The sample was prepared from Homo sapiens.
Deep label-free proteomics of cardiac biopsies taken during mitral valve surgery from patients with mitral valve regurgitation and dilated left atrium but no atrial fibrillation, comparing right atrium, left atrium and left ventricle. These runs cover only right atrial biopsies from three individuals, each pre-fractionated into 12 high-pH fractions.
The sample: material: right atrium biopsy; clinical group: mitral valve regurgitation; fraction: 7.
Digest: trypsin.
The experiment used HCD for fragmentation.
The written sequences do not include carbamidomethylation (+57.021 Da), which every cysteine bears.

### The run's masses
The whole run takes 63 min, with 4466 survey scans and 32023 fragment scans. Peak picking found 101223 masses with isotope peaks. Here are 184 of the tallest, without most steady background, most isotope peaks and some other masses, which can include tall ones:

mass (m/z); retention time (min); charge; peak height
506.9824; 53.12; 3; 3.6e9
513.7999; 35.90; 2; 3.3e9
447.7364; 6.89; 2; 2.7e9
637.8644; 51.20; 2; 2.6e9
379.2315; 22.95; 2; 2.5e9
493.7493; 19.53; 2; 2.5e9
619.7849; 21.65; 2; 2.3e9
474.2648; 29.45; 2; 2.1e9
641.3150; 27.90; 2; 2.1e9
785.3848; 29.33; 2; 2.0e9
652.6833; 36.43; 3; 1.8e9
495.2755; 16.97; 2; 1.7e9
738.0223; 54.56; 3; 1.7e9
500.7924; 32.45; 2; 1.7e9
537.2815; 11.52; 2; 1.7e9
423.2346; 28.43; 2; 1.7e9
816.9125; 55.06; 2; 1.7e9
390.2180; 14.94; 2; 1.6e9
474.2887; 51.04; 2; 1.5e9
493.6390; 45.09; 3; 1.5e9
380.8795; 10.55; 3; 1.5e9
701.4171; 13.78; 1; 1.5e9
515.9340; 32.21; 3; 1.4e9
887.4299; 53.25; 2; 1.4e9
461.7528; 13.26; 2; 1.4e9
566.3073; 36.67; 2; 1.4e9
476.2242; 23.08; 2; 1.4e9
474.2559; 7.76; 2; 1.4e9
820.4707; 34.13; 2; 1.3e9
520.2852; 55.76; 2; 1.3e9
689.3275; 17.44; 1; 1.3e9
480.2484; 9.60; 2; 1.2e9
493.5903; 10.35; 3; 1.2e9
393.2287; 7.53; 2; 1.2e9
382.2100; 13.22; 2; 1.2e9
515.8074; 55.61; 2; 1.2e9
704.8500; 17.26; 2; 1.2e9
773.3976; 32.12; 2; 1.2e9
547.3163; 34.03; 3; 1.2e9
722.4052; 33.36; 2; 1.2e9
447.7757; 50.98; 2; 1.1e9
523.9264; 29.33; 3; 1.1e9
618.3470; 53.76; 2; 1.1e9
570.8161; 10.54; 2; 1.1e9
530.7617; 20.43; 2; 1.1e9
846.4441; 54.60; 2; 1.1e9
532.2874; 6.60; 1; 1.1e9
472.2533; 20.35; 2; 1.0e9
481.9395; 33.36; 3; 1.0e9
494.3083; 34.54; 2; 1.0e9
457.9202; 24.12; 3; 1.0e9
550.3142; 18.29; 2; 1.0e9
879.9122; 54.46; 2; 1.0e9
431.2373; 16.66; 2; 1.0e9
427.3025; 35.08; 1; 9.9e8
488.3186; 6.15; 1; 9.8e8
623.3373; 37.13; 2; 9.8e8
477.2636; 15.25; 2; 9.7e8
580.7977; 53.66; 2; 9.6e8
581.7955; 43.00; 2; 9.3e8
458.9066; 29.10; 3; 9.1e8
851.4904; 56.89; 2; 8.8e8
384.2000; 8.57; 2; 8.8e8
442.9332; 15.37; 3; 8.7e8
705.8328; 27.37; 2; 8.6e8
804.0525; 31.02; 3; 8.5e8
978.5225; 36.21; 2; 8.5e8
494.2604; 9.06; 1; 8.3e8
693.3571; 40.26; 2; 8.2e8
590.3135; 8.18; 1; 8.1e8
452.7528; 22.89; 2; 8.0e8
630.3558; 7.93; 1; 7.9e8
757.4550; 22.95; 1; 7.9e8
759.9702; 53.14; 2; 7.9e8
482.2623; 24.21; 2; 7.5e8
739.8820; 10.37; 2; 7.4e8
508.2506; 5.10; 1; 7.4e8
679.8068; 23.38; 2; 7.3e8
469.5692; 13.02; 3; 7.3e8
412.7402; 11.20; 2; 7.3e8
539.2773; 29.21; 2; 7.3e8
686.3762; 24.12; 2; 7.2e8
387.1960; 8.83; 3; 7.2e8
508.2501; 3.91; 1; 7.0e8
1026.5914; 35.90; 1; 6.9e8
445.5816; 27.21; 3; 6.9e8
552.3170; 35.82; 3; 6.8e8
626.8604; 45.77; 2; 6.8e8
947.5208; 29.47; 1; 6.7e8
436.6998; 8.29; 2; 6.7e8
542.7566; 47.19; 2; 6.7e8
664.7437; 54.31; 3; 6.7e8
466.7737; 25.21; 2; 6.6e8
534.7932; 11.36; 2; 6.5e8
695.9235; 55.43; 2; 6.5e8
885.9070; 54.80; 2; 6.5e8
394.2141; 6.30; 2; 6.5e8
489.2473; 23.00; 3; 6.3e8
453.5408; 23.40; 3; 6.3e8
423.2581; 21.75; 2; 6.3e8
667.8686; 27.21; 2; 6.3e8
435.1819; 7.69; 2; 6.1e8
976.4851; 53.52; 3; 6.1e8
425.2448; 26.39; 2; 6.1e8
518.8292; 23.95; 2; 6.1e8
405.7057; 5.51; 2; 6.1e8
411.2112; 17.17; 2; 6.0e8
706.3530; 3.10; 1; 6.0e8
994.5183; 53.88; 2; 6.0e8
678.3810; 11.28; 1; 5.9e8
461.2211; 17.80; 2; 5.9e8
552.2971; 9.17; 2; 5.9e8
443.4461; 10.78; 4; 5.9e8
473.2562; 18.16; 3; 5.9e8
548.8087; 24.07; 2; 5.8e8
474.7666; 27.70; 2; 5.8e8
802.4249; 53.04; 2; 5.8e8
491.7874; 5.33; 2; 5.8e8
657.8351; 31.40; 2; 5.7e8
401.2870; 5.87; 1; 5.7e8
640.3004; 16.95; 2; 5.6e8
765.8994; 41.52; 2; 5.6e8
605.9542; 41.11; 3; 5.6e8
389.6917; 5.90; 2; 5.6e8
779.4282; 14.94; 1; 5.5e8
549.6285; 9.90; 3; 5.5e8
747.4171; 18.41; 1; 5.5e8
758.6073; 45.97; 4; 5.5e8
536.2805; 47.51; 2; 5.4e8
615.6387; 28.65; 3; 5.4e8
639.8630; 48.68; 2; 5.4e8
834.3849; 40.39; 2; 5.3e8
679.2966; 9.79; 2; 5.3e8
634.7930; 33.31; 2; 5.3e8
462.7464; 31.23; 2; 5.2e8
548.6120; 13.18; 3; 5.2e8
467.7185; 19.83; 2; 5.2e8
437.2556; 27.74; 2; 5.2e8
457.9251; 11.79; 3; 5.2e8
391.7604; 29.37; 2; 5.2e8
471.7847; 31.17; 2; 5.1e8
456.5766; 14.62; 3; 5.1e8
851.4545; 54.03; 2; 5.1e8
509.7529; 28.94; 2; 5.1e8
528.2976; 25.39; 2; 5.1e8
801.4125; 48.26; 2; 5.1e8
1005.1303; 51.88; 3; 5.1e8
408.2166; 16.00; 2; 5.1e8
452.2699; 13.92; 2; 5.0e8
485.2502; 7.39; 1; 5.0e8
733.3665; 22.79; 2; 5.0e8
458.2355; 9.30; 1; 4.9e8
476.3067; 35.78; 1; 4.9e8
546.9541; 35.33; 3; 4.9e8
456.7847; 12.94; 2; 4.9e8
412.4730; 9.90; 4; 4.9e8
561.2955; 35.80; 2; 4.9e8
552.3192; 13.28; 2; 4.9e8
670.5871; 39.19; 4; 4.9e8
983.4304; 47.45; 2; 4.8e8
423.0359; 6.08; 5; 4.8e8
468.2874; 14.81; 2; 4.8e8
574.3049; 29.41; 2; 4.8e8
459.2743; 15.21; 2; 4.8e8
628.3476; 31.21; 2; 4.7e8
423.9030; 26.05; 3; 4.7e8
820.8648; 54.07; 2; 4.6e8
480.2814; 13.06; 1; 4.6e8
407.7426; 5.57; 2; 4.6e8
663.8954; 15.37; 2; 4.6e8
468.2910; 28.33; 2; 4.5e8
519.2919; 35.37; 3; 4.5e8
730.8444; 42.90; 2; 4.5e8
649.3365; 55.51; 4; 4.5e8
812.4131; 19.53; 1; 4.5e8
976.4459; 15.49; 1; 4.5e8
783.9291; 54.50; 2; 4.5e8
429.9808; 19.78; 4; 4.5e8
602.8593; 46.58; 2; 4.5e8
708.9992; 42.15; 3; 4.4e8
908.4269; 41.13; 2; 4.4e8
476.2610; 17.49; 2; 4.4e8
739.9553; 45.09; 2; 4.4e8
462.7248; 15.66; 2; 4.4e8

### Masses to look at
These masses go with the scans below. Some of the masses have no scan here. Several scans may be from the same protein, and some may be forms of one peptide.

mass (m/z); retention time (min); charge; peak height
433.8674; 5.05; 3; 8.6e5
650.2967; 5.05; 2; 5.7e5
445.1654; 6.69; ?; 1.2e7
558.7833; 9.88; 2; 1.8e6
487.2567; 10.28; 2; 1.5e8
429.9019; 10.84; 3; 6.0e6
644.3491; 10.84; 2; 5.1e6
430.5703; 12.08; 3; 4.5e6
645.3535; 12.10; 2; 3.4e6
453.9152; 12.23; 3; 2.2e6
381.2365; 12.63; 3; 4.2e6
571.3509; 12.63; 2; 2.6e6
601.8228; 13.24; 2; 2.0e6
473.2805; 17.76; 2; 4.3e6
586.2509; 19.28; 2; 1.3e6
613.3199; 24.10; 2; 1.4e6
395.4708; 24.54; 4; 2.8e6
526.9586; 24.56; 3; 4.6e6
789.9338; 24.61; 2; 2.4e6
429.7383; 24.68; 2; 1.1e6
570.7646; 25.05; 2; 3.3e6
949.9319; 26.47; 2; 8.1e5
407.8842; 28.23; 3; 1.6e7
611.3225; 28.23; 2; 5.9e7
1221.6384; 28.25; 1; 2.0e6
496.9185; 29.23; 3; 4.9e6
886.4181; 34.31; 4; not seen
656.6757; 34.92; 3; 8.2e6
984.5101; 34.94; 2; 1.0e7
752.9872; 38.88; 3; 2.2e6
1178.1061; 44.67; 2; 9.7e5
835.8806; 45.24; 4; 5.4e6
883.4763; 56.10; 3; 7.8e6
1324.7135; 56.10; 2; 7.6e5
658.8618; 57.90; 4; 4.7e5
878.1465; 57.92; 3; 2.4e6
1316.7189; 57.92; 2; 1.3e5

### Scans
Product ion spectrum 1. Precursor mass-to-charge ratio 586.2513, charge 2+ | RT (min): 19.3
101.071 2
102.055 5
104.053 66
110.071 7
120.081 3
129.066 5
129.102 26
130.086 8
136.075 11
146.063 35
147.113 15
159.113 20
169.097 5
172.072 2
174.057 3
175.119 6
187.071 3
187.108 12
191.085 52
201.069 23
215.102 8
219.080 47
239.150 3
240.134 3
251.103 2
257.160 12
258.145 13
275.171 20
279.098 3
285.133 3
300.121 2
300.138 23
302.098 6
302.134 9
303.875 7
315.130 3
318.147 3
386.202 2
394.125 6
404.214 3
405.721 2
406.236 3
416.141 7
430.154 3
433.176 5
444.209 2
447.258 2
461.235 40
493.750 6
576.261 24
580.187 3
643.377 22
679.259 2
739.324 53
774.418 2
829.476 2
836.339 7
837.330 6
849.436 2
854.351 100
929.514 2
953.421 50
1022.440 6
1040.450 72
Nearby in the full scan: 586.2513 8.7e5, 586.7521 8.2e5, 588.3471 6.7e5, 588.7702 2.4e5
Proposed peptide: MSVDYN[Deamidated]GEQK (secure)
From: Inactive phospholipase C-like protein 1 (PLCL1, Q15111)
Peak assignments: 101.071 -> immonium Q, 102.055 -> immonium E, 104.053 -> immonium M, 129.102 -> y1-H2O, 130.086 -> y1-NH3, 136.075 -> immonium Y, 147.113 -> y1, 159.113 -> internal SV-CO, 169.097 -> internal SV-H2O, 187.071 -> internal GE, 187.108 -> internal SV, 191.085 -> a2, 201.069 -> b2-H2O, 215.102 -> internal VD, 219.080 -> b2, 251.103 -> internal DY-CO, 257.160 -> y2-H2O, 258.145 -> y2-NH3, 275.171 -> y2, 279.098 -> internal DY, 300.138 -> b3-H2O, 302.098 -> internal N[Deamidated]GE, 302.134 -> internal SVD, 315.130 -> internal GEQ, 318.147 -> b3, 386.202 -> y3-H2O, 394.125 -> internal DYN[Deamidated], 404.214 -> y3, 430.154 -> internal N[Deamidated]GEQ, 433.176 -> b4, 444.209 -> y4-NH3, 461.235 -> y4, 576.261 -> y5, 739.324 -> y6, 836.339 -> y7-H2O, 837.330 -> y7-NH3, 854.351 -> y7, 953.421 -> y8, 1022.440 -> y9-H2O, 1040.450 -> y9

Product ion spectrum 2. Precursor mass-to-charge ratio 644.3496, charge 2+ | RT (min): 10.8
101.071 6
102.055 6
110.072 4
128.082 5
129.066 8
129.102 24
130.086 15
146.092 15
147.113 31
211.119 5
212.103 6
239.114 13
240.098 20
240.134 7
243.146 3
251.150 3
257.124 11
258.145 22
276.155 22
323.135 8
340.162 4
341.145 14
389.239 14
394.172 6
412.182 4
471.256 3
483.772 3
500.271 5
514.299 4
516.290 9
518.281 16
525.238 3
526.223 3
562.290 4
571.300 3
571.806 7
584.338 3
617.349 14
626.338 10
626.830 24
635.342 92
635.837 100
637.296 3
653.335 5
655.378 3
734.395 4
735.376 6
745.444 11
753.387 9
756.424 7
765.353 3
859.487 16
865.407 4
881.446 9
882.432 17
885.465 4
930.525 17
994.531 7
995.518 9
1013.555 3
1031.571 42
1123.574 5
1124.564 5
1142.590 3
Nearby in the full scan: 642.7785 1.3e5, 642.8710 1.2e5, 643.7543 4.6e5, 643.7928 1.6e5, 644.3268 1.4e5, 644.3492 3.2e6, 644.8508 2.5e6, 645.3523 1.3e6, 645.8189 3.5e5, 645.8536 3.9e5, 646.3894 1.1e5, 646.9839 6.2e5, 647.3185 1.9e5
Proposed peptide: QQTANKVEIEK (secure)
From: Rab GTPase-activating protein 1 (RABGAP1, Q9Y3P9)
Peak assignments: 101.071 -> a1, 102.055 -> immonium E, 129.102 -> y1-H2O, 130.086 -> y1-NH3, 147.113 -> y1, 239.114 -> b2-H2O, 240.098 -> b2-NH3, 243.146 -> internal NK, 257.124 -> b2, 258.145 -> y2-H2O, 276.155 -> y2, 340.162 -> b3-H2O, 341.145 -> b3-NH3, 389.239 -> y3, 412.182 -> b4-NH3, 471.256 -> internal NKVE, 500.271 -> y4-H2O, 516.290 -> y9++, 518.281 -> y4, 525.238 -> b5-H2O, 526.223 -> b5-NH3, 562.290 -> b10-H2O++, 571.300 -> b10++, 571.806 -> y10-NH3++, 617.349 -> y5, 635.342 -> prec-H2O++, 635.837 -> prec-NH3++, 653.335 -> b6-H2O, 745.444 -> y6, 753.387 -> b7-NH3, 859.487 -> y7, 881.446 -> b8-H2O, 882.432 -> b8-NH3, 930.525 -> y8, 994.531 -> b9-H2O, 995.518 -> b9-NH3, 1013.555 -> y9-H2O, 1031.571 -> y9, 1123.574 -> b10-H2O, 1124.564 -> b10-NH3

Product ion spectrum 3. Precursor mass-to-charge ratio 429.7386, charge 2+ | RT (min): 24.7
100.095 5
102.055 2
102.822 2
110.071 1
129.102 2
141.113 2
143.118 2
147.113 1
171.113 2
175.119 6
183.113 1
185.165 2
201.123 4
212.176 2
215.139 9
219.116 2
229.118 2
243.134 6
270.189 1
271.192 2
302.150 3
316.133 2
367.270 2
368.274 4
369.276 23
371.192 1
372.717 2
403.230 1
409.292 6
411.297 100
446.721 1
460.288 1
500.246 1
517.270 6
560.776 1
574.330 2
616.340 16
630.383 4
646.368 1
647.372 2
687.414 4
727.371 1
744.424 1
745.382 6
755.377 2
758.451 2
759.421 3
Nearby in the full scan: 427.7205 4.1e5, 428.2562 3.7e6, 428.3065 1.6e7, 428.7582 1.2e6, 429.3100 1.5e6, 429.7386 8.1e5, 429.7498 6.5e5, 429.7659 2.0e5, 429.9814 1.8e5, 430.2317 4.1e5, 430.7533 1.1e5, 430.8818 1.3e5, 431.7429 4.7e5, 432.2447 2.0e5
Proposed peptide: LEVNIDR (secure)
From: Guanine nucleotide-binding protein G(I)/G(S)/G(O) subunit gamma-8 (GNG8, Q9UK08)
Peak assignments: 102.055 -> immonium E, 175.119 -> y1, 215.139 -> a2, 243.134 -> b2, 403.230 -> y3, 500.246 -> y4-NH3, 517.270 -> y4, 616.340 -> y5, 727.371 -> y6-H2O, 745.382 -> y6

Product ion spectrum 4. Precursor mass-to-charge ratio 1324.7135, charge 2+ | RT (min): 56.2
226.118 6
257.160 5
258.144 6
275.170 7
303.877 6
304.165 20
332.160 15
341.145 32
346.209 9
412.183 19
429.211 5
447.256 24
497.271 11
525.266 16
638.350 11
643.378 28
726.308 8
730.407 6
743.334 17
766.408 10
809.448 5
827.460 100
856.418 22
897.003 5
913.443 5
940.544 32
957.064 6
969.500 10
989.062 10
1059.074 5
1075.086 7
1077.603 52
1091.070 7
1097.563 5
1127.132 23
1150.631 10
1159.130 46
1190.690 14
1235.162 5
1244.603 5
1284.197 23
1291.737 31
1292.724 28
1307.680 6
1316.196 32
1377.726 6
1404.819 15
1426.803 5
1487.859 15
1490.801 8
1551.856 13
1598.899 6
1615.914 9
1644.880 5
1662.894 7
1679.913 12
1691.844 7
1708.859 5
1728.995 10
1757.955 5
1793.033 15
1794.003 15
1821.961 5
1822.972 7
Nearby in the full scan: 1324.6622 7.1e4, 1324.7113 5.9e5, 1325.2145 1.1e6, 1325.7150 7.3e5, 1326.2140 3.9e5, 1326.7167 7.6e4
Proposed peptide: W[Dioxidation]LPAGDALLQM[Oxidation]ITIHLPSPVTAQK (probable)
From: Elongation factor 2 (EEF2, P13639)
Peak assignments: 226.118 -> internal PAG, 257.160 -> y2-H2O, 258.144 -> y2-NH3, 275.170 -> y2, 304.165 -> a2, 332.160 -> b2, 341.145 -> internal PAGD, 346.209 -> y3, 412.183 -> internal PAGDA, 429.211 -> b3, 447.256 -> y4, 497.271 -> internal PVTAQ, 525.266 -> internal PAGDAL, 643.378 -> y6, 730.407 -> y7, 743.334 -> b7, 809.448 -> y8-H2O, 827.460 -> y8, 856.418 -> b8, 897.003 -> y16++, 940.544 -> y9, 957.064 -> y18-CH4SO++, 969.500 -> b9, 989.062 -> y18++, 1075.086 -> y20++, 1077.603 -> y10, 1097.563 -> b10, 1127.132 -> y22-CH4SO++, 1159.130 -> y22++, 1190.690 -> y11, 1244.603 -> b11, 1291.737 -> y12, 1316.196 -> prec-NH3++, 1404.819 -> y13, 1487.859 -> y14-CH4SO, 1551.856 -> y14, 1615.914 -> y15-CH4SO, 1644.880 -> b15-CH4SO, 1662.894 -> y15-NH3, 1679.913 -> y15, 1691.844 -> b15-NH3, 1708.859 -> b15, 1728.995 -> y16-CH4SO, 1757.955 -> b16-CH4SO, 1821.961 -> b16, 1822.972 -> b16 M+1

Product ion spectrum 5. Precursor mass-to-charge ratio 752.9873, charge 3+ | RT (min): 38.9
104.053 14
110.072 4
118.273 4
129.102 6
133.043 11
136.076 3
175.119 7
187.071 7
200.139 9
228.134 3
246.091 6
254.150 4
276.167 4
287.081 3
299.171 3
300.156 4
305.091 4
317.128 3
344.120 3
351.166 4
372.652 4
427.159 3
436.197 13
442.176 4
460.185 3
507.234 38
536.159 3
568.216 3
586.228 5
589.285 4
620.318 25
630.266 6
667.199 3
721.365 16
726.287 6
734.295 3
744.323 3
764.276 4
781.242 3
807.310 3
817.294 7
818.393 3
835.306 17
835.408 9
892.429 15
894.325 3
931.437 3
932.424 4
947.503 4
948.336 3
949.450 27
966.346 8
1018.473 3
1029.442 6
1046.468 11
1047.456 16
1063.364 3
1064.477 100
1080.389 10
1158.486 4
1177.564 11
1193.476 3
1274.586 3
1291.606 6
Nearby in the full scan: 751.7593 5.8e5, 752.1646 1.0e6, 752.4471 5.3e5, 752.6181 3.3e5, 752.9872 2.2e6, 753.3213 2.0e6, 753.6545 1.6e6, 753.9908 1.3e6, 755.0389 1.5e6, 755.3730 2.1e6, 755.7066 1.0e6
Proposed peptide: EGICGSCAMNIN[Deamidated]GGNTLACTR (uncertain)
From: Succinate dehydrogenase [ubiquinone] iron-sulfur subunit, mitochondrial (SDHB, P21912), if the peptide is right
Peak assignments: 104.053 -> immonium M, 133.043 -> immonium C(cam), 175.119 -> y1, 187.071 -> b2, 200.139 -> internal NI-CO, 228.134 -> internal NI, 246.091 -> internal MN, 276.167 -> y2, 287.081 -> internal CGS-H2O, 300.156 -> b3, 305.091 -> internal CGS, 317.128 -> internal AMN, 344.120 -> internal N[Deamidated]GGN, 436.197 -> y3, 442.176 -> b4-H2O, 460.185 -> b4, 507.234 -> y4, 586.228 -> b6-H2O, 589.285 -> y11++, 620.318 -> y5, 721.365 -> y6, 764.276 -> b7, 807.310 -> a8, 817.294 -> b8-H2O, 835.306 -> b8, 835.408 -> y7, 892.429 -> y8, 931.437 -> y9-H2O, 932.424 -> y9-NH3, 948.336 -> b9-H2O, 949.450 -> y9, 966.346 -> b9, 1046.468 -> y10-H2O, 1047.456 -> y10-NH3, 1063.364 -> b10-NH3, 1064.477 -> y10, 1080.389 -> b10, 1177.564 -> y11, 1193.476 -> b11, 1274.586 -> y12-NH3, 1291.606 -> y12

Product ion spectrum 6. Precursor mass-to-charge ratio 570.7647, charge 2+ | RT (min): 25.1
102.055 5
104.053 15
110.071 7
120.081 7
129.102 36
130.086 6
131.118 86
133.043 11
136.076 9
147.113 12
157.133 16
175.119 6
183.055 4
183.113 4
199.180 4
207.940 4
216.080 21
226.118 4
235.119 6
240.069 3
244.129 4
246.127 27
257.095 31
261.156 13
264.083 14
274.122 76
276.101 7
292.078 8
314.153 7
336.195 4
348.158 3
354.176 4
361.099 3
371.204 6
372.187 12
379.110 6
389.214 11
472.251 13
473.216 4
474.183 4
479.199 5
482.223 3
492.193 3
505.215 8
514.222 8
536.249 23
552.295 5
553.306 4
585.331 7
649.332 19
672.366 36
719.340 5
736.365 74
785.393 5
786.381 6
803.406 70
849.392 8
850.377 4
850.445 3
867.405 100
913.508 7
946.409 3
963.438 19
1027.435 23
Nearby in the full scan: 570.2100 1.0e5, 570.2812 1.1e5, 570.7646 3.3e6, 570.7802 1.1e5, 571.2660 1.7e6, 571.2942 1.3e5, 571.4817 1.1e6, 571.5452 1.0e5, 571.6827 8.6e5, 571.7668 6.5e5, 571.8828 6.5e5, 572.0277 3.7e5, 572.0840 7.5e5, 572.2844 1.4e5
Proposed peptide: LCMSLM[Oxidation]QNK (secure)
From: 26S proteasome non-ATPase regulatory subunit 1 (PSMD1, Q99460)
Peak assignments: 104.053 -> immonium M, 129.102 -> y1-H2O, 130.086 -> y1-NH3, 133.043 -> immonium C(cam), 147.113 -> y1, 244.129 -> y2-NH3, 246.127 -> a2, 261.156 -> y2, 264.083 -> internal CM-CO, 274.122 -> b2, 276.101 -> internal M[Oxidation]Q, 292.078 -> internal CM, 348.158 -> internal SLM[Oxidation], 361.099 -> internal CMS-H2O, 371.204 -> y3-H2O, 372.187 -> y3-NH3, 379.110 -> internal CMS, 389.214 -> y3, 472.251 -> y4-CH4SO, 474.183 -> b4-H2O, 479.199 -> internal MSLM[Oxidation], 482.223 -> y8-CH4SO++, 492.193 -> b4, 505.215 -> y8-H2O++, 514.222 -> y8++, 536.249 -> y4, 585.331 -> y5-CH4SO, 649.332 -> y5, 672.366 -> y6-CH4SO, 719.340 -> y6-NH3, 736.365 -> y6, 803.406 -> y7-CH4SO, 849.392 -> y7-H2O, 850.377 -> y7-NH3, 867.405 -> y7, 963.438 -> y8-CH4SO, 1027.435 -> y8

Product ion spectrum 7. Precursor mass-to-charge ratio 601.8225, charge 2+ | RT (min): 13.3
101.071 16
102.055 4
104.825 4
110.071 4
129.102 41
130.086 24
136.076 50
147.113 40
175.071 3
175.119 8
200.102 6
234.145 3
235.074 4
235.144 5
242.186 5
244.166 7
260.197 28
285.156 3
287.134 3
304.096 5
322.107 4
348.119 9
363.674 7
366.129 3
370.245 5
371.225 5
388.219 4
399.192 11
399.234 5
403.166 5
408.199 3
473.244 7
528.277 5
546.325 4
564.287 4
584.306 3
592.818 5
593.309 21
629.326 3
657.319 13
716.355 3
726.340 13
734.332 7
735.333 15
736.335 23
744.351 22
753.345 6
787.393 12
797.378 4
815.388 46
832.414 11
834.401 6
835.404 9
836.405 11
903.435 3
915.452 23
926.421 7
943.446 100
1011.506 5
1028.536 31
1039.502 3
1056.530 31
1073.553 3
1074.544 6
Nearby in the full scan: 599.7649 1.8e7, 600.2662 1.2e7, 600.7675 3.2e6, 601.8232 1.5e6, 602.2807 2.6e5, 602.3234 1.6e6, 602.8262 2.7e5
Proposed peptide: RLEEESAQLK (secure)
From: Rab GTPase-activating protein 1 (RABGAP1, Q9Y3P9)
Peak assignments: 101.071 -> immonium Q, 102.055 -> immonium E, 129.102 -> y1-H2O, 130.086 -> y1-NH3, 147.113 -> y1, 200.102 -> internal AQ, 242.186 -> y2-H2O, 260.197 -> y2, 287.134 -> internal SAQ, 363.674 -> b6-H2O++, 370.245 -> y3-H2O, 371.225 -> y3-NH3, 399.192 -> b7-H2O++, 399.234 -> b3, 408.199 -> b7++, 528.277 -> b4, 546.325 -> y5, 592.818 -> prec-H2O++, 593.309 -> prec-NH3++, 629.326 -> a5, 657.319 -> b5, 716.355 -> a6, 726.340 -> b6-H2O, 744.351 -> b6, 787.393 -> a7, 797.378 -> b7-H2O, 815.388 -> b7, 915.452 -> a8, 926.421 -> b8-NH3, 943.446 -> b8, 1028.536 -> a9, 1039.502 -> b9-NH3, 1056.530 -> b9

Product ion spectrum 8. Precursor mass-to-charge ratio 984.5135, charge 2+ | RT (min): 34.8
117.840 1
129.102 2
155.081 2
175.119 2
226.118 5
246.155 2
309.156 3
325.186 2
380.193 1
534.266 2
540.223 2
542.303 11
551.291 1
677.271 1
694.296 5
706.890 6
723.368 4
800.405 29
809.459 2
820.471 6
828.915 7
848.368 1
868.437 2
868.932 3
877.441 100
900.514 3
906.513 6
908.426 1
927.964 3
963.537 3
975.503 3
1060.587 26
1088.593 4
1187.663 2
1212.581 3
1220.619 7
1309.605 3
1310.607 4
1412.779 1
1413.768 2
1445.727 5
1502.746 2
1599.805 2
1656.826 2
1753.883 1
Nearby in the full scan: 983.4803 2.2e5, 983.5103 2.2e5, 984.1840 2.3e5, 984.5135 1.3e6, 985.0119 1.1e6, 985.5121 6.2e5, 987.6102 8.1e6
Proposed peptide: LTPGPGPQCPGPPGLPAQAR (secure)
From: Myosin light chain kinase 3 (MYLK3, Q32MK0)
Peak assignments: 155.081 -> internal PG, 175.119 -> y1, 226.118 -> internal PQ, 246.155 -> y2, 309.156 -> internal PGPG, 380.193 -> internal PGPQ, 534.266 -> internal PGPGPQ, 540.223 -> internal PGPQC, 542.303 -> y5, 723.368 -> y14++, 800.405 -> y16++, 809.459 -> y8, 828.915 -> y17++, 868.932 -> y18-NH3++, 877.441 -> y18++, 906.513 -> y9, 908.426 -> b9, 927.964 -> y19++, 963.537 -> y10, 975.503 -> prec-H2O++, 1060.587 -> y11, 1220.619 -> y12, 1445.727 -> y14, 1502.746 -> y15, 1599.805 -> y16, 1656.826 -> y17, 1753.883 -> y18

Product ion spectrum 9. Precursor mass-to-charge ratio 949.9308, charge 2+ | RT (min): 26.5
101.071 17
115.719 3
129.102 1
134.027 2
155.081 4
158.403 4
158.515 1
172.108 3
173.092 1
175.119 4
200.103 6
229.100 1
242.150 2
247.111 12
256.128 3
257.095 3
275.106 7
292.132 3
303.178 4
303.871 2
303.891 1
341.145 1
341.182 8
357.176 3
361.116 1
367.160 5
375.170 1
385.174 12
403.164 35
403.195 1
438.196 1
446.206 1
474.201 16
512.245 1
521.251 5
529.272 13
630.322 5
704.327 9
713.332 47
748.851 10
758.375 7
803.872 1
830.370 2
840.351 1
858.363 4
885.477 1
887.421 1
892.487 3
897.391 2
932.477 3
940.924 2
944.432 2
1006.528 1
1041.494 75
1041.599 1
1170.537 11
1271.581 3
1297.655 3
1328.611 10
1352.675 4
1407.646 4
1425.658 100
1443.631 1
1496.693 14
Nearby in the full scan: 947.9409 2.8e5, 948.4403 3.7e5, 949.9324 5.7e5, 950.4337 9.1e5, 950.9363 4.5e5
Proposed peptide: CLQ[Deamidated]APGTEPGEQTPEGAR (uncertain)
From: Myosin light chain kinase 3 (MYLK3, Q32MK0), if the peptide is right
Peak assignments: 101.071 -> immonium Q, 155.081 -> internal PG, 175.119 -> y1, 256.128 -> internal PGT, 303.178 -> y3, 375.170 -> a3, 385.174 -> internal PGTE, 403.164 -> b3, 446.206 -> a4, 474.201 -> b4, 512.245 -> y5-NH3, 521.251 -> y10++, 529.272 -> y5, 630.322 -> y6, 704.327 -> y14-H2O++, 713.332 -> y14++, 748.851 -> y15++, 758.375 -> y7, 830.370 -> a8, 840.351 -> b8-H2O, 858.363 -> b8, 887.421 -> y8, 940.924 -> prec-H2O++, 1041.494 -> y10, 1170.537 -> y11, 1271.581 -> y12, 1328.611 -> y13, 1407.646 -> y14-H2O, 1425.658 -> y14, 1496.693 -> y15

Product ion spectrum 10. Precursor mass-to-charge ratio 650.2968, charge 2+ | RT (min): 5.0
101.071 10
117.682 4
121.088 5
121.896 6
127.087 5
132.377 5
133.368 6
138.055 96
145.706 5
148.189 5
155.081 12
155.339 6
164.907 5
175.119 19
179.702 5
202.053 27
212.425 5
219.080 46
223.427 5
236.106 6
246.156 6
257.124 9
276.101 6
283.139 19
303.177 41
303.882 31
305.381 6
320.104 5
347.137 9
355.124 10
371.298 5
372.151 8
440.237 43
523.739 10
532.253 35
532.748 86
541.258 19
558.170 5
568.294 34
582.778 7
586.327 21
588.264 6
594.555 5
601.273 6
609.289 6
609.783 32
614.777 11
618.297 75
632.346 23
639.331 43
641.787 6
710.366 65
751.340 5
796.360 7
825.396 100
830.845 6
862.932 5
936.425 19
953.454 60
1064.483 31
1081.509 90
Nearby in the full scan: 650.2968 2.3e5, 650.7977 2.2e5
Proposed peptide: AM[Oxidation]QQDAAQHGAR (secure)
From: Myosin light chain kinase 3 (MYLK3, Q32MK0)
Peak assignments: 101.071 -> immonium Q, 155.081 -> b2-CH4SO, 175.119 -> y1, 219.080 -> b2, 246.156 -> y2, 257.124 -> internal QQ, 276.101 -> internal M[Oxidation]Q, 283.139 -> b3-CH4SO, 303.177 -> y3, 347.137 -> b3, 372.151 -> internal QQD, 440.237 -> y4, 532.253 -> y10-H2O++, 532.748 -> y10-NH3++, 541.258 -> y10++, 568.294 -> y5, 582.778 -> y11-CH4SO++, 614.777 -> y11++, 618.297 -> prec-CH4SO++, 639.331 -> y6, 641.787 -> prec-NH3++, 710.366 -> y7, 796.360 -> b8-CH4SO, 825.396 -> y8, 936.425 -> y9-NH3, 953.454 -> y9, 1064.483 -> y10-NH3, 1081.509 -> y10

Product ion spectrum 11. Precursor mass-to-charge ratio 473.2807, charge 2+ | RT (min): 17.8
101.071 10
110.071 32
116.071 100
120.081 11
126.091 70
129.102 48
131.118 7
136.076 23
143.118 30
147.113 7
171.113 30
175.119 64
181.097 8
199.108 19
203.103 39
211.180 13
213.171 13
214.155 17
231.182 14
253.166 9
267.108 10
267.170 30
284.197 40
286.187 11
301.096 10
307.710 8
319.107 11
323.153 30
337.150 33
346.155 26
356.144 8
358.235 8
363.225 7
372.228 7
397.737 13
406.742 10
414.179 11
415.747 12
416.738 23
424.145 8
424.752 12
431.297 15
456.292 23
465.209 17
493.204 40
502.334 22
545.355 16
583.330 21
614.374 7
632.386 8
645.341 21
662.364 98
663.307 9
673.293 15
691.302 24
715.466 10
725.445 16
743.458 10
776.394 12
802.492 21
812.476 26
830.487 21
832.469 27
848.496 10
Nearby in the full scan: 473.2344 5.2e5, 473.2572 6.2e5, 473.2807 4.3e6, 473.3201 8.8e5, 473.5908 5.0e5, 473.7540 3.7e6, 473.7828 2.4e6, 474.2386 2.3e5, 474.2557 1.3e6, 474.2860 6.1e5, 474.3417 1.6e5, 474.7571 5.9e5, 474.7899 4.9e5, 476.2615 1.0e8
Proposed peptide: LRKFPTSP (uncertain)
From: Myosin light chain kinase 3 (MYLK3, Q32MK0), if the peptide is right
Peak assignments: 116.071 -> y1, 120.081 -> immonium F, 203.103 -> y2, 253.166 -> b2-NH3, 363.225 -> b6-H2O++, 372.228 -> b6++, 406.742 -> b7-H2O++, 415.747 -> b7++, 416.738 -> y7++, 545.355 -> b4, 715.466 -> a6, 725.445 -> b6-H2O, 743.458 -> b6, 802.492 -> a7, 812.476 -> b7-H2O, 830.487 -> b7, 832.469 -> y7

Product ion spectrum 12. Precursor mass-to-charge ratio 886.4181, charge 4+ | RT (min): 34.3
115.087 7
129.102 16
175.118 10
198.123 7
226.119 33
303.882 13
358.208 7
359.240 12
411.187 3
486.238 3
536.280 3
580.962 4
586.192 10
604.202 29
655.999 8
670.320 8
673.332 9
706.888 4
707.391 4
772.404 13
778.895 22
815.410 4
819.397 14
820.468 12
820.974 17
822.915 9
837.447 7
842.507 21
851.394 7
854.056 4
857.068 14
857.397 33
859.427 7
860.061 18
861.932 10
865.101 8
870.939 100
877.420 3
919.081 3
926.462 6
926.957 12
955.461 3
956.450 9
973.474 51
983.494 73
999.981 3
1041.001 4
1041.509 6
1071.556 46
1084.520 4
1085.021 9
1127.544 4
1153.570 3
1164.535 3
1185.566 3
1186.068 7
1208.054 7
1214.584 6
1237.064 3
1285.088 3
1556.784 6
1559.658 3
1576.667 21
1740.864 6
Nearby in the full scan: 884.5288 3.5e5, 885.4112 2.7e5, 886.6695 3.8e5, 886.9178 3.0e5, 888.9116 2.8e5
Proposed peptide: KTQPSMVSNPGSCSDPQPSPEMKPHSYLDAIR isolated at M+1 (secure)
From: E3 ubiquitin-protein ligase makorin-2 (MKRN2, Q9H000)
Peak assignments: 175.118 -> y1, 198.123 -> internal QP-CO, 226.119 -> internal QP, 358.208 -> b3, 359.240 -> y3, 411.187 -> internal PSPE, 486.238 -> internal PEMK, 536.280 -> y9++, 580.962 -> y15+++, 604.202 -> internal PGSCSD, 655.999 -> y17+++, 670.320 -> internal PSPEMK, 673.332 -> b6, 772.404 -> b7, 778.895 -> y13++, 837.447 -> y7, 857.068 -> y23+++, 857.397 -> y23+++ M+1, 859.427 -> b8, 861.932 -> y15-H2O++, 870.939 -> y15++, 926.462 -> y16-NH3++, 926.957 -> y16-NH3++ M+1, 955.461 -> b9-H2O, 956.450 -> b9-NH3, 973.474 -> b9, 983.494 -> y17++, 1041.001 -> y18++, 1041.509 -> y18++ M+1, 1071.556 -> y9, 1084.520 -> y19++, 1085.021 -> y19++ M+1, 1127.544 -> b11, 1164.535 -> y20++, 1208.054 -> y21++, 1214.584 -> b12, 1285.088 -> y23++, 1556.784 -> y13, 1559.658 -> b15-NH3, 1576.667 -> b15, 1740.864 -> y15

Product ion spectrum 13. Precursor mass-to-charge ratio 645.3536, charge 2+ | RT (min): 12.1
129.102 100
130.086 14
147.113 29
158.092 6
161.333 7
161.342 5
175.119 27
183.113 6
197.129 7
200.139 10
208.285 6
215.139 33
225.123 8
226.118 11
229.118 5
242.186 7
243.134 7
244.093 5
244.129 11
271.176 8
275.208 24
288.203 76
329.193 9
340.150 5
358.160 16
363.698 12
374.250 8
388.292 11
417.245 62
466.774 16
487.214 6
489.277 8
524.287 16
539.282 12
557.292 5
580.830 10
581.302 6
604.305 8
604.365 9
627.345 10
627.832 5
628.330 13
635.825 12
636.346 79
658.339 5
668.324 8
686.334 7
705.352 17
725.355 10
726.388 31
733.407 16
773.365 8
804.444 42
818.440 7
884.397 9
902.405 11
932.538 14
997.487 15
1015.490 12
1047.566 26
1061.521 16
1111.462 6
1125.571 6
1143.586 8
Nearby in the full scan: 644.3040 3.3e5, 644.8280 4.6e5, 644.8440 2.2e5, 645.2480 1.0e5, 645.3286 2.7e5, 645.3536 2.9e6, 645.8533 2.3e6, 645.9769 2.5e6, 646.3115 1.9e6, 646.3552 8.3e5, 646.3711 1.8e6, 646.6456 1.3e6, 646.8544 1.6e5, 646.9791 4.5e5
Proposed peptide: ELDKAESEIKK (secure)
From: Rab GTPase-activating protein 1 (RABGAP1, Q9Y3P9)
Peak assignments: 129.102 -> y1-H2O, 130.086 -> y1-NH3, 147.113 -> y1, 200.139 -> internal KA, 215.139 -> a2, 225.123 -> b2-H2O, 229.118 -> internal LD, 242.186 -> internal IK, 243.134 -> b2, 244.129 -> internal DK, 275.208 -> y2, 340.150 -> b3-H2O, 358.160 -> b3, 388.292 -> y3, 466.774 -> y8++, 524.287 -> y9++, 539.282 -> b5-H2O, 557.292 -> b5, 580.830 -> y10++, 604.365 -> y5, 636.346 -> prec-H2O++, 658.339 -> a6, 668.324 -> b6-H2O, 686.334 -> b6, 733.407 -> y6, 773.365 -> b7, 804.444 -> y7, 884.397 -> b8-H2O, 902.405 -> b8, 932.538 -> y8, 997.487 -> b9-H2O, 1015.490 -> b9, 1047.566 -> y9, 1125.571 -> b10-H2O, 1143.586 -> b10

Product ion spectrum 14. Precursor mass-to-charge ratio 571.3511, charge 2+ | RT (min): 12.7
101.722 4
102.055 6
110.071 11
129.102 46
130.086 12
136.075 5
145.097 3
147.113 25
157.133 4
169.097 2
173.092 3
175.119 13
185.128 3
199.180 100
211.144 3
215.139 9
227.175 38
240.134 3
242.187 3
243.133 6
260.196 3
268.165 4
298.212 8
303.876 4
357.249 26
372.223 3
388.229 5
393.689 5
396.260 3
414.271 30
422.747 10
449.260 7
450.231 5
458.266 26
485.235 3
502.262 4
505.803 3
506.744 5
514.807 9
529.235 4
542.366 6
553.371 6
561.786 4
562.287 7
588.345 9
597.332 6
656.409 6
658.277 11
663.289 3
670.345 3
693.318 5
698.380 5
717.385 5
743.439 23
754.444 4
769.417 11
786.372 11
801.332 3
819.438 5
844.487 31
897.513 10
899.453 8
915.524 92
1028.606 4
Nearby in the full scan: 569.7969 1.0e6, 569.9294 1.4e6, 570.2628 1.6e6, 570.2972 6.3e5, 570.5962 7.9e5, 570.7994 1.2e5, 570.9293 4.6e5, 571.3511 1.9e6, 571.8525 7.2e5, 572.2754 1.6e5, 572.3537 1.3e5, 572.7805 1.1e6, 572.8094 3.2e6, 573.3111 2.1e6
Proposed peptide: LIATSNKPAVK (secure)
From: BTB/POZ domain-containing adapter for CUL3-mediated RhoA degradation protein 3 (KCTD10, Q9H3F6)
Peak assignments: 129.102 -> y1-H2O, 130.086 -> y1-NH3, 145.097 -> internal AT-CO, 147.113 -> y1, 157.133 -> internal IA-CO, 169.097 -> internal PA, 173.092 -> internal AT, 185.128 -> internal IA, 199.180 -> a2, 227.175 -> b2, 268.165 -> internal PAV, 298.212 -> b3, 372.223 -> y7++, 396.260 -> y4-H2O, 414.271 -> y4, 422.747 -> y8++, 449.260 -> y9-H2O++, 458.266 -> y9++, 505.803 -> y10-H2O++, 514.807 -> y10++, 542.366 -> y5, 656.409 -> y6, 743.439 -> y7, 844.487 -> y8, 897.513 -> y9-H2O, 915.524 -> y9, 1028.606 -> y10

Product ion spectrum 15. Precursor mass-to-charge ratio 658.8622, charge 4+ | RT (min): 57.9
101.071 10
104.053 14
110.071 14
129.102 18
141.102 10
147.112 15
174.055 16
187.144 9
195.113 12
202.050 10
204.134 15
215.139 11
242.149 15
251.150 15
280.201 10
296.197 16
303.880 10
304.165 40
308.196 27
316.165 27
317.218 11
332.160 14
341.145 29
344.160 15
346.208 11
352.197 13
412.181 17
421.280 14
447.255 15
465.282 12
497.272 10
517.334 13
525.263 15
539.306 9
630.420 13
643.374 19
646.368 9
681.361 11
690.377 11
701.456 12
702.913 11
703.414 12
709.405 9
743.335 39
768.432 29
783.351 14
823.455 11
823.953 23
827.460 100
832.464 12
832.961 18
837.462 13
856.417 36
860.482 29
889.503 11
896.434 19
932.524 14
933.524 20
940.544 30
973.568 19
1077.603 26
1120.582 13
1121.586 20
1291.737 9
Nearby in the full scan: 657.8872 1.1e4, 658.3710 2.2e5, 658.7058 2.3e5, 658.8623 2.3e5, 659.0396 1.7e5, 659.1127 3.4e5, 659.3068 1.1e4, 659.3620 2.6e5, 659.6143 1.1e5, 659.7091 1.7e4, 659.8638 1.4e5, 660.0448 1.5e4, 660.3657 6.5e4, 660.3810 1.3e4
Compared with scan 4, the neutral mass is about 15.99 Da lighter. Recurring here: scan 4's b8, y3, y4, y6, y8, y9, y10 and y12.
Proposed peptide: W[Dioxidation]LPAGDALLQMITIHLPSPVTAQK (probable)
From: Elongation factor 2 (EEF2, P13639)
Peak assignments: 101.071 -> immonium Q, 104.053 -> immonium M, 110.071 -> immonium H, 129.102 -> y1-H2O, 147.112 -> y1, 187.144 -> internal IT-CO, 215.139 -> internal IT, 242.149 -> internal LQ, 251.150 -> internal IH, 304.165 -> a2, 332.160 -> b2, 341.145 -> internal PAGD, 346.208 -> y3, 352.197 -> internal TIH, 412.181 -> internal PAGDA, 447.255 -> y4, 465.282 -> internal ITIH, 497.272 -> internal PVTAQ, 525.263 -> internal PAGDAL, 539.306 -> y10++, 643.374 -> y6, 646.368 -> y12++, 702.913 -> y13++, 703.414 -> y13++ M+1, 743.335 -> b7, 768.432 -> y14++, 823.455 -> y15-H2O++, 823.953 -> y15-NH3++, 827.460 -> y8, 832.464 -> y15++, 832.961 -> y15++ M+1, 856.417 -> b8, 940.544 -> y9, 1077.603 -> y10, 1291.737 -> y12

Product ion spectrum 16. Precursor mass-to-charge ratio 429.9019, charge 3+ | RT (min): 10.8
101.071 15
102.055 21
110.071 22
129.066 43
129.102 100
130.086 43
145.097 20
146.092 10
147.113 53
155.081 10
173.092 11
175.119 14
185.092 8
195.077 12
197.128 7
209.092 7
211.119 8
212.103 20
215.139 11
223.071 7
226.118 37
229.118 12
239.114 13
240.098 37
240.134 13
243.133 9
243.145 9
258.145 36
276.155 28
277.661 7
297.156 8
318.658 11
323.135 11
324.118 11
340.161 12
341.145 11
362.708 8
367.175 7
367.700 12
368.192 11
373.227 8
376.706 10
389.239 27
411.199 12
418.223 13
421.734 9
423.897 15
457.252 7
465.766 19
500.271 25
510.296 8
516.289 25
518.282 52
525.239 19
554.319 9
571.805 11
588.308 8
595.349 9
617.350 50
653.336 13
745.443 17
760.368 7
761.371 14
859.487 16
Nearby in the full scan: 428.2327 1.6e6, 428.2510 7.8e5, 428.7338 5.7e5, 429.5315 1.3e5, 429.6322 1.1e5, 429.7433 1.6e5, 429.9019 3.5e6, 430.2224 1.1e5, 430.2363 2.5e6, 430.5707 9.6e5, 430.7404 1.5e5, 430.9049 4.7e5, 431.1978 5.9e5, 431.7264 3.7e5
Same neutral mass as scan 2, in a different charge state and at about the same time. The peaks in common include that scan's y1, y2, y3, y4, y5, y6, y7 and y9++.
Proposed peptide: QQTANKVEIEK (secure)
From: Rab GTPase-activating protein 1 (RABGAP1, Q9Y3P9)
Peak assignments: 101.071 -> a1, 102.055 -> immonium E, 129.102 -> y1-H2O, 130.086 -> y1-NH3, 145.097 -> internal TA-CO, 147.113 -> y1, 155.081 -> internal TA-H2O, 173.092 -> internal TA, 215.139 -> internal EI-CO, 229.118 -> internal VE, 239.114 -> b2-H2O, 240.098 -> b2-NH3, 243.133 -> internal EI, 243.145 -> internal NK, 258.145 -> y2-H2O, 276.155 -> y2, 340.161 -> b3-H2O, 341.145 -> b3-NH3, 373.227 -> y6++, 376.706 -> b7-H2O++, 389.239 -> y3, 411.199 -> b4-H2O, 421.734 -> y7-NH3++, 423.897 -> prec-H2O+++, 457.252 -> y8-NH3++, 465.766 -> y8++, 500.271 -> y4-H2O, 516.289 -> y9++, 518.282 -> y4, 525.239 -> b5-H2O, 571.805 -> y10-NH3++, 617.350 -> y5, 653.336 -> b6-H2O, 745.443 -> y6, 859.487 -> y7

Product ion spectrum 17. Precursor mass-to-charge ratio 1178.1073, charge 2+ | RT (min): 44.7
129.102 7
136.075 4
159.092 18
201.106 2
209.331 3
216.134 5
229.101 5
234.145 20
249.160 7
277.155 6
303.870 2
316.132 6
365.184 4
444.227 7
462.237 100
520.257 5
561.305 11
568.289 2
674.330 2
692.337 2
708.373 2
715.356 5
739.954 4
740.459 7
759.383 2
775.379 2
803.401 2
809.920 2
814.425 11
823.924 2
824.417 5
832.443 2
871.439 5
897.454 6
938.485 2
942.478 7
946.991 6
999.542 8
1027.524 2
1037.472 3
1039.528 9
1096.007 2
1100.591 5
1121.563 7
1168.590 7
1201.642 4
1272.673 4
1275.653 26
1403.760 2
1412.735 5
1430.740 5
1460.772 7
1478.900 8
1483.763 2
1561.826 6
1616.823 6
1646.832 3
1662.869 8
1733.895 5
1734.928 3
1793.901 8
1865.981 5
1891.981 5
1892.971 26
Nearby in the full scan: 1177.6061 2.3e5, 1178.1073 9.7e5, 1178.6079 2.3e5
Proposed peptide: IYWGTATTGKPHVAYFVPMSK isolated at M+1 (secure)
From: Tyrosine--tRNA ligase, cytoplasmic (YARS1, P54577)
Peak assignments: 129.102 -> y1-H2O, 136.075 -> immonium Y, 159.092 -> immonium W, 201.106 -> internal PM-CO, 216.134 -> y2-H2O, 229.101 -> internal PM, 234.145 -> y2, 249.160 -> a2, 277.155 -> b2, 316.132 -> internal PMS, 365.184 -> y3, 444.227 -> y4-H2O, 462.237 -> y4, 520.257 -> b4, 561.305 -> y5, 568.289 -> internal PHVAY, 674.330 -> b6-H2O, 692.337 -> b6, 708.373 -> y6, 715.356 -> internal PHVAYF, 775.379 -> b7-H2O, 823.924 -> b15++, 871.439 -> y7, 897.454 -> b16++, 938.485 -> b17-NH3++, 942.478 -> y8, 946.991 -> b17++, 1039.528 -> y19++, 1168.590 -> prec-H2O++, 1275.653 -> y11, 1403.760 -> y12, 1412.735 -> b13, 1460.772 -> y13, 1483.763 -> b14, 1561.826 -> y14, 1646.832 -> b15, 1662.869 -> y15, 1733.895 -> y16, 1793.901 -> b16, 1891.981 -> y18, 1892.971 -> b17

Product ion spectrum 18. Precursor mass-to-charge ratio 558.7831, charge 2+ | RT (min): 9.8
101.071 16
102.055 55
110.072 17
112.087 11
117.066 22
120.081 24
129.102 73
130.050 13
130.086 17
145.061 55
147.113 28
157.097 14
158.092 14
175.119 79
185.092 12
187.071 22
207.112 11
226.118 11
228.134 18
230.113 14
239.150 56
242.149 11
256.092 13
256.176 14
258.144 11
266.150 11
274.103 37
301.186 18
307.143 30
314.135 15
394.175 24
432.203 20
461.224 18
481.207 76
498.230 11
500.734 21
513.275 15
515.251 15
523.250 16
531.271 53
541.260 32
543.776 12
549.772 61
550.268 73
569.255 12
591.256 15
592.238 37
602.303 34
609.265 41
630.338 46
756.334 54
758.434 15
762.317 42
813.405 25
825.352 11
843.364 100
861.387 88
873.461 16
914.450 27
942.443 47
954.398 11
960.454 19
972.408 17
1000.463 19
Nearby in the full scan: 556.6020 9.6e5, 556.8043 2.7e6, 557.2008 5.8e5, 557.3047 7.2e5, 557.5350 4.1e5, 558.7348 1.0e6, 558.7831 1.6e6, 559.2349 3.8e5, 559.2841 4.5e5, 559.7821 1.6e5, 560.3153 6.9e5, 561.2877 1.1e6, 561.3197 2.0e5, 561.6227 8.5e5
Proposed peptide: VRVCSPNER (secure)
From: Rab GTPase-activating protein 1 (RABGAP1, Q9Y3P9)
Peak assignments: 102.055 -> immonium E, 112.087 -> immonium R-NH3, 158.092 -> y1-NH3, 175.119 -> y1, 239.150 -> b2-NH3, 256.176 -> b2, 258.144 -> b4++, 498.230 -> y4-NH3, 500.734 -> y8-NH3++, 515.251 -> y4, 549.772 -> prec-H2O++, 550.268 -> prec-NH3++, 602.303 -> b5, 762.317 -> y6, 813.405 -> b7, 861.387 -> y7, 914.450 -> a8, 942.443 -> b8, 1000.463 -> y8-NH3

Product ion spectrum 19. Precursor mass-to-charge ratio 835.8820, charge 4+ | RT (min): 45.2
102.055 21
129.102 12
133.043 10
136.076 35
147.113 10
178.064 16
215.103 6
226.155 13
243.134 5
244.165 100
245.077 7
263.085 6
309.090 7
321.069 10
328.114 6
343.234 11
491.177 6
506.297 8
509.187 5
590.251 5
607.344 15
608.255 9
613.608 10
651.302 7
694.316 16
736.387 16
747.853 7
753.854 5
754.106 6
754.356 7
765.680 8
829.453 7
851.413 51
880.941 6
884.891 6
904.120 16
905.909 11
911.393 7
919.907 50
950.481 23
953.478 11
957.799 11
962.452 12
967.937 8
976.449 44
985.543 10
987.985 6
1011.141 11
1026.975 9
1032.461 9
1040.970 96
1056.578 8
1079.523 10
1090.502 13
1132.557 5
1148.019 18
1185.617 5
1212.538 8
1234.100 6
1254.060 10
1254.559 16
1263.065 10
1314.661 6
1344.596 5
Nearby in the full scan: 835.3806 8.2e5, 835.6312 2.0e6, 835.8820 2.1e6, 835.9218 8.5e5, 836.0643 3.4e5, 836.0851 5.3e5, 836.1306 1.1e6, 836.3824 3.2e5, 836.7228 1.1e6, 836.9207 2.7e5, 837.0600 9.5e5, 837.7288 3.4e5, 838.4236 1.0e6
Proposed peptide: unidentified

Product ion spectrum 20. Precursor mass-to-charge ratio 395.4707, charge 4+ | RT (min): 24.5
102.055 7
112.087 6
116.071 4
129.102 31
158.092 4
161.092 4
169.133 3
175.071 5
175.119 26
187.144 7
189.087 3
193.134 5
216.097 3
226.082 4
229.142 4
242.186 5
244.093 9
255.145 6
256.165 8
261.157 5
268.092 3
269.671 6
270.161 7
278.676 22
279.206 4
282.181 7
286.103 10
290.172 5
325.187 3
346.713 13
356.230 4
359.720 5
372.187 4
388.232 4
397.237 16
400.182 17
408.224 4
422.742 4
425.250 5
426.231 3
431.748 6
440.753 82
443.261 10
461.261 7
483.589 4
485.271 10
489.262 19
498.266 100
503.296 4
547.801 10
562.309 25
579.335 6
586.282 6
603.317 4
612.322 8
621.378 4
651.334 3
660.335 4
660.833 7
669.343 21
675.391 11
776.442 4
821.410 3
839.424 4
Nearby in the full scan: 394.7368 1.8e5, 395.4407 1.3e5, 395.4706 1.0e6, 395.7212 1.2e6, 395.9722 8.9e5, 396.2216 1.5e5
Proposed peptide: IKNEVDSTLTFRR (secure)
From: Succinate dehydrogenase [ubiquinone] iron-sulfur subunit, mitochondrial (SDHB, P21912)
Peak assignments: 102.055 -> immonium E, 112.087 -> immonium R-NH3, 158.092 -> y1-NH3, 161.092 -> internal ST-CO, 175.119 -> y1, 189.087 -> internal ST, 216.097 -> internal NE-CO, 226.082 -> internal NE-H2O, 242.186 -> b2, 244.093 -> internal NE, 290.172 -> y4++, 346.713 -> y5++, 356.230 -> b3, 372.187 -> internal KNE, 388.232 -> y6-H2O++, 397.237 -> y6++, 431.748 -> y7-H2O++, 440.753 -> y7++, 461.261 -> y3-NH3, 485.271 -> b4, 489.262 -> y12+++, 498.266 -> y8++, 547.801 -> y9++, 562.309 -> y4-NH3, 579.335 -> y4, 603.317 -> y10-H2O++, 612.322 -> y10++, 660.335 -> y11-H2O++, 660.833 -> y11-NH3++, 669.343 -> y11++, 675.391 -> y5-NH3, 776.442 -> y6-NH3

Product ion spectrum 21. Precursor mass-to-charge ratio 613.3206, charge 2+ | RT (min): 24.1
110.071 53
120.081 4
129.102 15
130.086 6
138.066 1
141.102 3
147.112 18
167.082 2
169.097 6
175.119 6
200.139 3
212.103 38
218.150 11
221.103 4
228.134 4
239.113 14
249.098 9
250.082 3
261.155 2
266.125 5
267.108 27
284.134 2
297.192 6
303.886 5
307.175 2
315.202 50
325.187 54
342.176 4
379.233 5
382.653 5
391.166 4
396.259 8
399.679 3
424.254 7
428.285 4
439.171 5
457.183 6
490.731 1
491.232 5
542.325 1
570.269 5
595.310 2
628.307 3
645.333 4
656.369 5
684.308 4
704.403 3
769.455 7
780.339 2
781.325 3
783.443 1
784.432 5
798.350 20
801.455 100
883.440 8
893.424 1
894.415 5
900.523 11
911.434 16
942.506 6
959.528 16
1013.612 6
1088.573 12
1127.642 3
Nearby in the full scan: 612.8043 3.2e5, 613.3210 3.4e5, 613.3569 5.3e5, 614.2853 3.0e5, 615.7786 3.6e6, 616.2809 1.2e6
Proposed peptide: HEW[Trp->Kynurenin]LNNLPAK (probable)
From: Myosin light chain kinase 3 (MYLK3, Q32MK0)
Peak assignments: 110.071 -> immonium H, 129.102 -> y1-H2O, 130.086 -> y1-NH3, 141.102 -> internal PA-CO, 147.112 -> y1, 169.097 -> internal PA, 200.139 -> y2-H2O, 218.150 -> y2, 228.134 -> internal LN, 239.113 -> a2, 249.098 -> b2-H2O, 267.108 -> b2, 297.192 -> y3-H2O, 315.202 -> y3, 325.187 -> internal NLP, 342.176 -> internal LNN, 391.166 -> b6-NH3++, 399.679 -> b6++, 428.285 -> y4, 439.171 -> b3-H2O, 457.183 -> b3, 542.325 -> y5, 570.269 -> b4, 656.369 -> y6, 684.308 -> b5, 769.455 -> y7, 780.339 -> b6-H2O, 781.325 -> b6-NH3, 798.350 -> b6, 883.440 -> a7, 893.424 -> b7-H2O, 894.415 -> b7-NH3, 911.434 -> b7, 942.506 -> y8-NH3, 959.528 -> y8, 1088.573 -> y9

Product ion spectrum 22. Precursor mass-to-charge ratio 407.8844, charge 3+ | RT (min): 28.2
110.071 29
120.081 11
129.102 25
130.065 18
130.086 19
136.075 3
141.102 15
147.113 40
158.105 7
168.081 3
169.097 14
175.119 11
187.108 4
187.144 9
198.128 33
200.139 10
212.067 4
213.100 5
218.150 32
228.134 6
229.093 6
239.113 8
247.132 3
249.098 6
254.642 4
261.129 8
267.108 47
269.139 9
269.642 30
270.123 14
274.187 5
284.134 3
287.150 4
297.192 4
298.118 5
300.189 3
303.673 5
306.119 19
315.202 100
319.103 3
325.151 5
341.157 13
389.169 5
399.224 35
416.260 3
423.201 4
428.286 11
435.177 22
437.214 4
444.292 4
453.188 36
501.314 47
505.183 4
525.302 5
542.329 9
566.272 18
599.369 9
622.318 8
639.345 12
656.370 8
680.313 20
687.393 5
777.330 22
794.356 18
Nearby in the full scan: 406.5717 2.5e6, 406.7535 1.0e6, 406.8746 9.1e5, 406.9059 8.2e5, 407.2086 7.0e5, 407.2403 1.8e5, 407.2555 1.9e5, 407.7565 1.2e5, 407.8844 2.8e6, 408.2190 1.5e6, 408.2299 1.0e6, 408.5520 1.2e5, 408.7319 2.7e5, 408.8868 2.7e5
Relative to scan 21, the neutral mass is about 4.00 Da lighter. The peaks in common include scan 21's b2, y1, y2, y3, y4, y5 and y6. Moved by the same mass: that scan's b3 to 453.188, b4 to 566.272, b5 to 680.313, b6 to 794.356.
Proposed peptide: HEWLNNLPAK (secure)
From: Myosin light chain kinase 3 (MYLK3, Q32MK0)
Peak assignments: 110.071 -> immonium H, 129.102 -> y1-H2O, 130.086 -> y1-NH3, 141.102 -> internal PA-CO, 147.113 -> y1, 158.105 -> y3++, 169.097 -> internal PA, 200.139 -> y2-H2O, 218.150 -> y2, 228.134 -> internal LN, 229.093 -> internal NN, 239.113 -> a2, 249.098 -> b2-H2O, 267.108 -> b2, 297.192 -> y3-H2O, 315.202 -> y3, 389.169 -> b6-NH3++, 428.286 -> y4, 435.177 -> b3-H2O, 453.188 -> b3, 525.302 -> y5-NH3, 542.329 -> y5, 566.272 -> b4, 639.345 -> y6-NH3, 656.370 -> y6, 680.313 -> b5, 777.330 -> b6-NH3, 794.356 -> b6

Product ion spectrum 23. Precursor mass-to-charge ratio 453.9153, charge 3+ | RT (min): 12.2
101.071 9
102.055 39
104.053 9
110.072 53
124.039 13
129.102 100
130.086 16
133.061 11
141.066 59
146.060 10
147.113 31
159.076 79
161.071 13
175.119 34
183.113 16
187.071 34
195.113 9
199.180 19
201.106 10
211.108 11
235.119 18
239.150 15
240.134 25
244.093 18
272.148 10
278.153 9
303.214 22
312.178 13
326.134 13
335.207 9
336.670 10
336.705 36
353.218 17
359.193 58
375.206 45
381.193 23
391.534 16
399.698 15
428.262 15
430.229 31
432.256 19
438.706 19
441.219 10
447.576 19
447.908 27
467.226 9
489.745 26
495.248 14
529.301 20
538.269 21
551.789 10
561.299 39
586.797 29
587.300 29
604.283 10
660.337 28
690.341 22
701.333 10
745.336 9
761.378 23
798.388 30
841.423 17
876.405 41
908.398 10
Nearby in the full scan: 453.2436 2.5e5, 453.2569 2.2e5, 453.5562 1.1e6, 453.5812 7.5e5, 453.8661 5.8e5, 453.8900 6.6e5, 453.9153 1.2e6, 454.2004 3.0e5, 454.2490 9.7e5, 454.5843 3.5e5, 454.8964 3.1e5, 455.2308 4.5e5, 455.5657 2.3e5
Proposed peptide: QKLIDAEEEKR isolated at M+1 (secure)
From: Rab GTPase-activating protein 1 (RABGAP1, Q9Y3P9)
Peak assignments: 101.071 -> a1, 102.055 -> immonium E, 175.119 -> y1, 239.150 -> b2-H2O, 240.134 -> b2-NH3, 272.148 -> y4-H2O++, 303.214 -> y2, 336.670 -> y5-H2O++, 353.218 -> b3-NH3, 381.193 -> y6++, 432.256 -> y3, 438.706 -> y7++, 447.576 -> prec-H2O+++, 447.908 -> prec-NH3+++, 495.248 -> y8++, 551.789 -> y9++, 561.299 -> y4, 690.341 -> y5, 761.378 -> y6, 876.405 -> y7

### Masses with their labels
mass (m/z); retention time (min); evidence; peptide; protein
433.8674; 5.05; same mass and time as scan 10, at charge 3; AM[Oxidation]QQDAAQHGAR; MYLK3
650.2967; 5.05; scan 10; AM[Oxidation]QQDAAQHGAR; MYLK3
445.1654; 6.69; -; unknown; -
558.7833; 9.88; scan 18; VRVCSPNER; RABGAP1
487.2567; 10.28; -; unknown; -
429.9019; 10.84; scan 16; QQTANKVEIEK; RABGAP1
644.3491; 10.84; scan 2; QQTANKVEIEK; RABGAP1
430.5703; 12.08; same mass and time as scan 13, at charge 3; ELDKAESEIKK; RABGAP1
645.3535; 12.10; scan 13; ELDKAESEIKK; RABGAP1
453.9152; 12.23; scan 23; QKLIDAEEEKR isolated at M+1; RABGAP1
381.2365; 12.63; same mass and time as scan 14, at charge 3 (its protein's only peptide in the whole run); LIATSNKPAVK; KCTD10 (rests on one peptide)
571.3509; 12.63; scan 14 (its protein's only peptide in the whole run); LIATSNKPAVK; KCTD10 (rests on one peptide)
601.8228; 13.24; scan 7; RLEEESAQLK; RABGAP1
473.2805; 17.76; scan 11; LRKFPTSP (uncertain); MYLK3, if the peptide is right
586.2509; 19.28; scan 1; MSVDYN[Deamidated]GEQK; PLCL1
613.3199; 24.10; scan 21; HEW[Trp->Kynurenin]LNNLPAK; MYLK3
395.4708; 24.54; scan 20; IKNEVDSTLTFRR; SDHB
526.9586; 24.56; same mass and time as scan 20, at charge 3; IKNEVDSTLTFRR; SDHB
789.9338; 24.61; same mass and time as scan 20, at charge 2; IKNEVDSTLTFRR; SDHB
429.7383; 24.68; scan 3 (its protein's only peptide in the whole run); LEVNIDR; GNG8 (rests on one peptide)
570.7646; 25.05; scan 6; LCMSLM[Oxidation]QNK; PSMD1
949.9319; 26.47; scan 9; CLQ[Deamidated]APGTEPGEQTPEGAR (uncertain); MYLK3, if the peptide is right
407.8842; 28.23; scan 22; HEWLNNLPAK; MYLK3
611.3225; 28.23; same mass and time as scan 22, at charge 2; HEWLNNLPAK; MYLK3
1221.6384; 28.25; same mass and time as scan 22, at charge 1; HEWLNNLPAK; MYLK3
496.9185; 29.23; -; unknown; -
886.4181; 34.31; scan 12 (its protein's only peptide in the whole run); KTQPSMVSNPGSCSDPQPSPEMKPHSYLDAIR isolated at M+1; MKRN2 (rests on one peptide)
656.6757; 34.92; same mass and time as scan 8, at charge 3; LTPGPGPQCPGPPGLPAQAR; MYLK3
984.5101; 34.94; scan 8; LTPGPGPQCPGPPGLPAQAR; MYLK3
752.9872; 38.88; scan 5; EGICGSCAMNIN[Deamidated]GGNTLACTR (only a guess); SDHB, if the peptide is right
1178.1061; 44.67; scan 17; IYWGTATTGKPHVAYFVPMSK isolated at M+1; YARS1
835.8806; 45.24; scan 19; unknown; -
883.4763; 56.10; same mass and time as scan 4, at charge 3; W[Dioxidation]LPAGDALLQM[Oxidation]ITIHLPSPVTAQK; EEF2
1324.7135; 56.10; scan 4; W[Dioxidation]LPAGDALLQM[Oxidation]ITIHLPSPVTAQK; EEF2
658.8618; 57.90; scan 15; W[Dioxidation]LPAGDALLQMITIHLPSPVTAQK; EEF2
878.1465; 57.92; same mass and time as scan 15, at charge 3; W[Dioxidation]LPAGDALLQMITIHLPSPVTAQK; EEF2
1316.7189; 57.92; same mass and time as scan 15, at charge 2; W[Dioxidation]LPAGDALLQMITIHLPSPVTAQK; EEF2

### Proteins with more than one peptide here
- Scans 2, 7, 13, 16, 18 and 23: 5 peptides of Rab GTPase-activating protein 1 (RABGAP1, Q9Y3P9). These scans cover residues 430-438, 893-913, 919-929 and 951-961 of its 1069 residues.
- Scans 8, 10, 21 and 22: 3 peptides of Myosin light chain kinase 3 (MYLK3, Q32MK0). These scans cover residues 99-110, 304-323 and 767-776 of its 819 residues. Scans 9 and 11 may belong here too.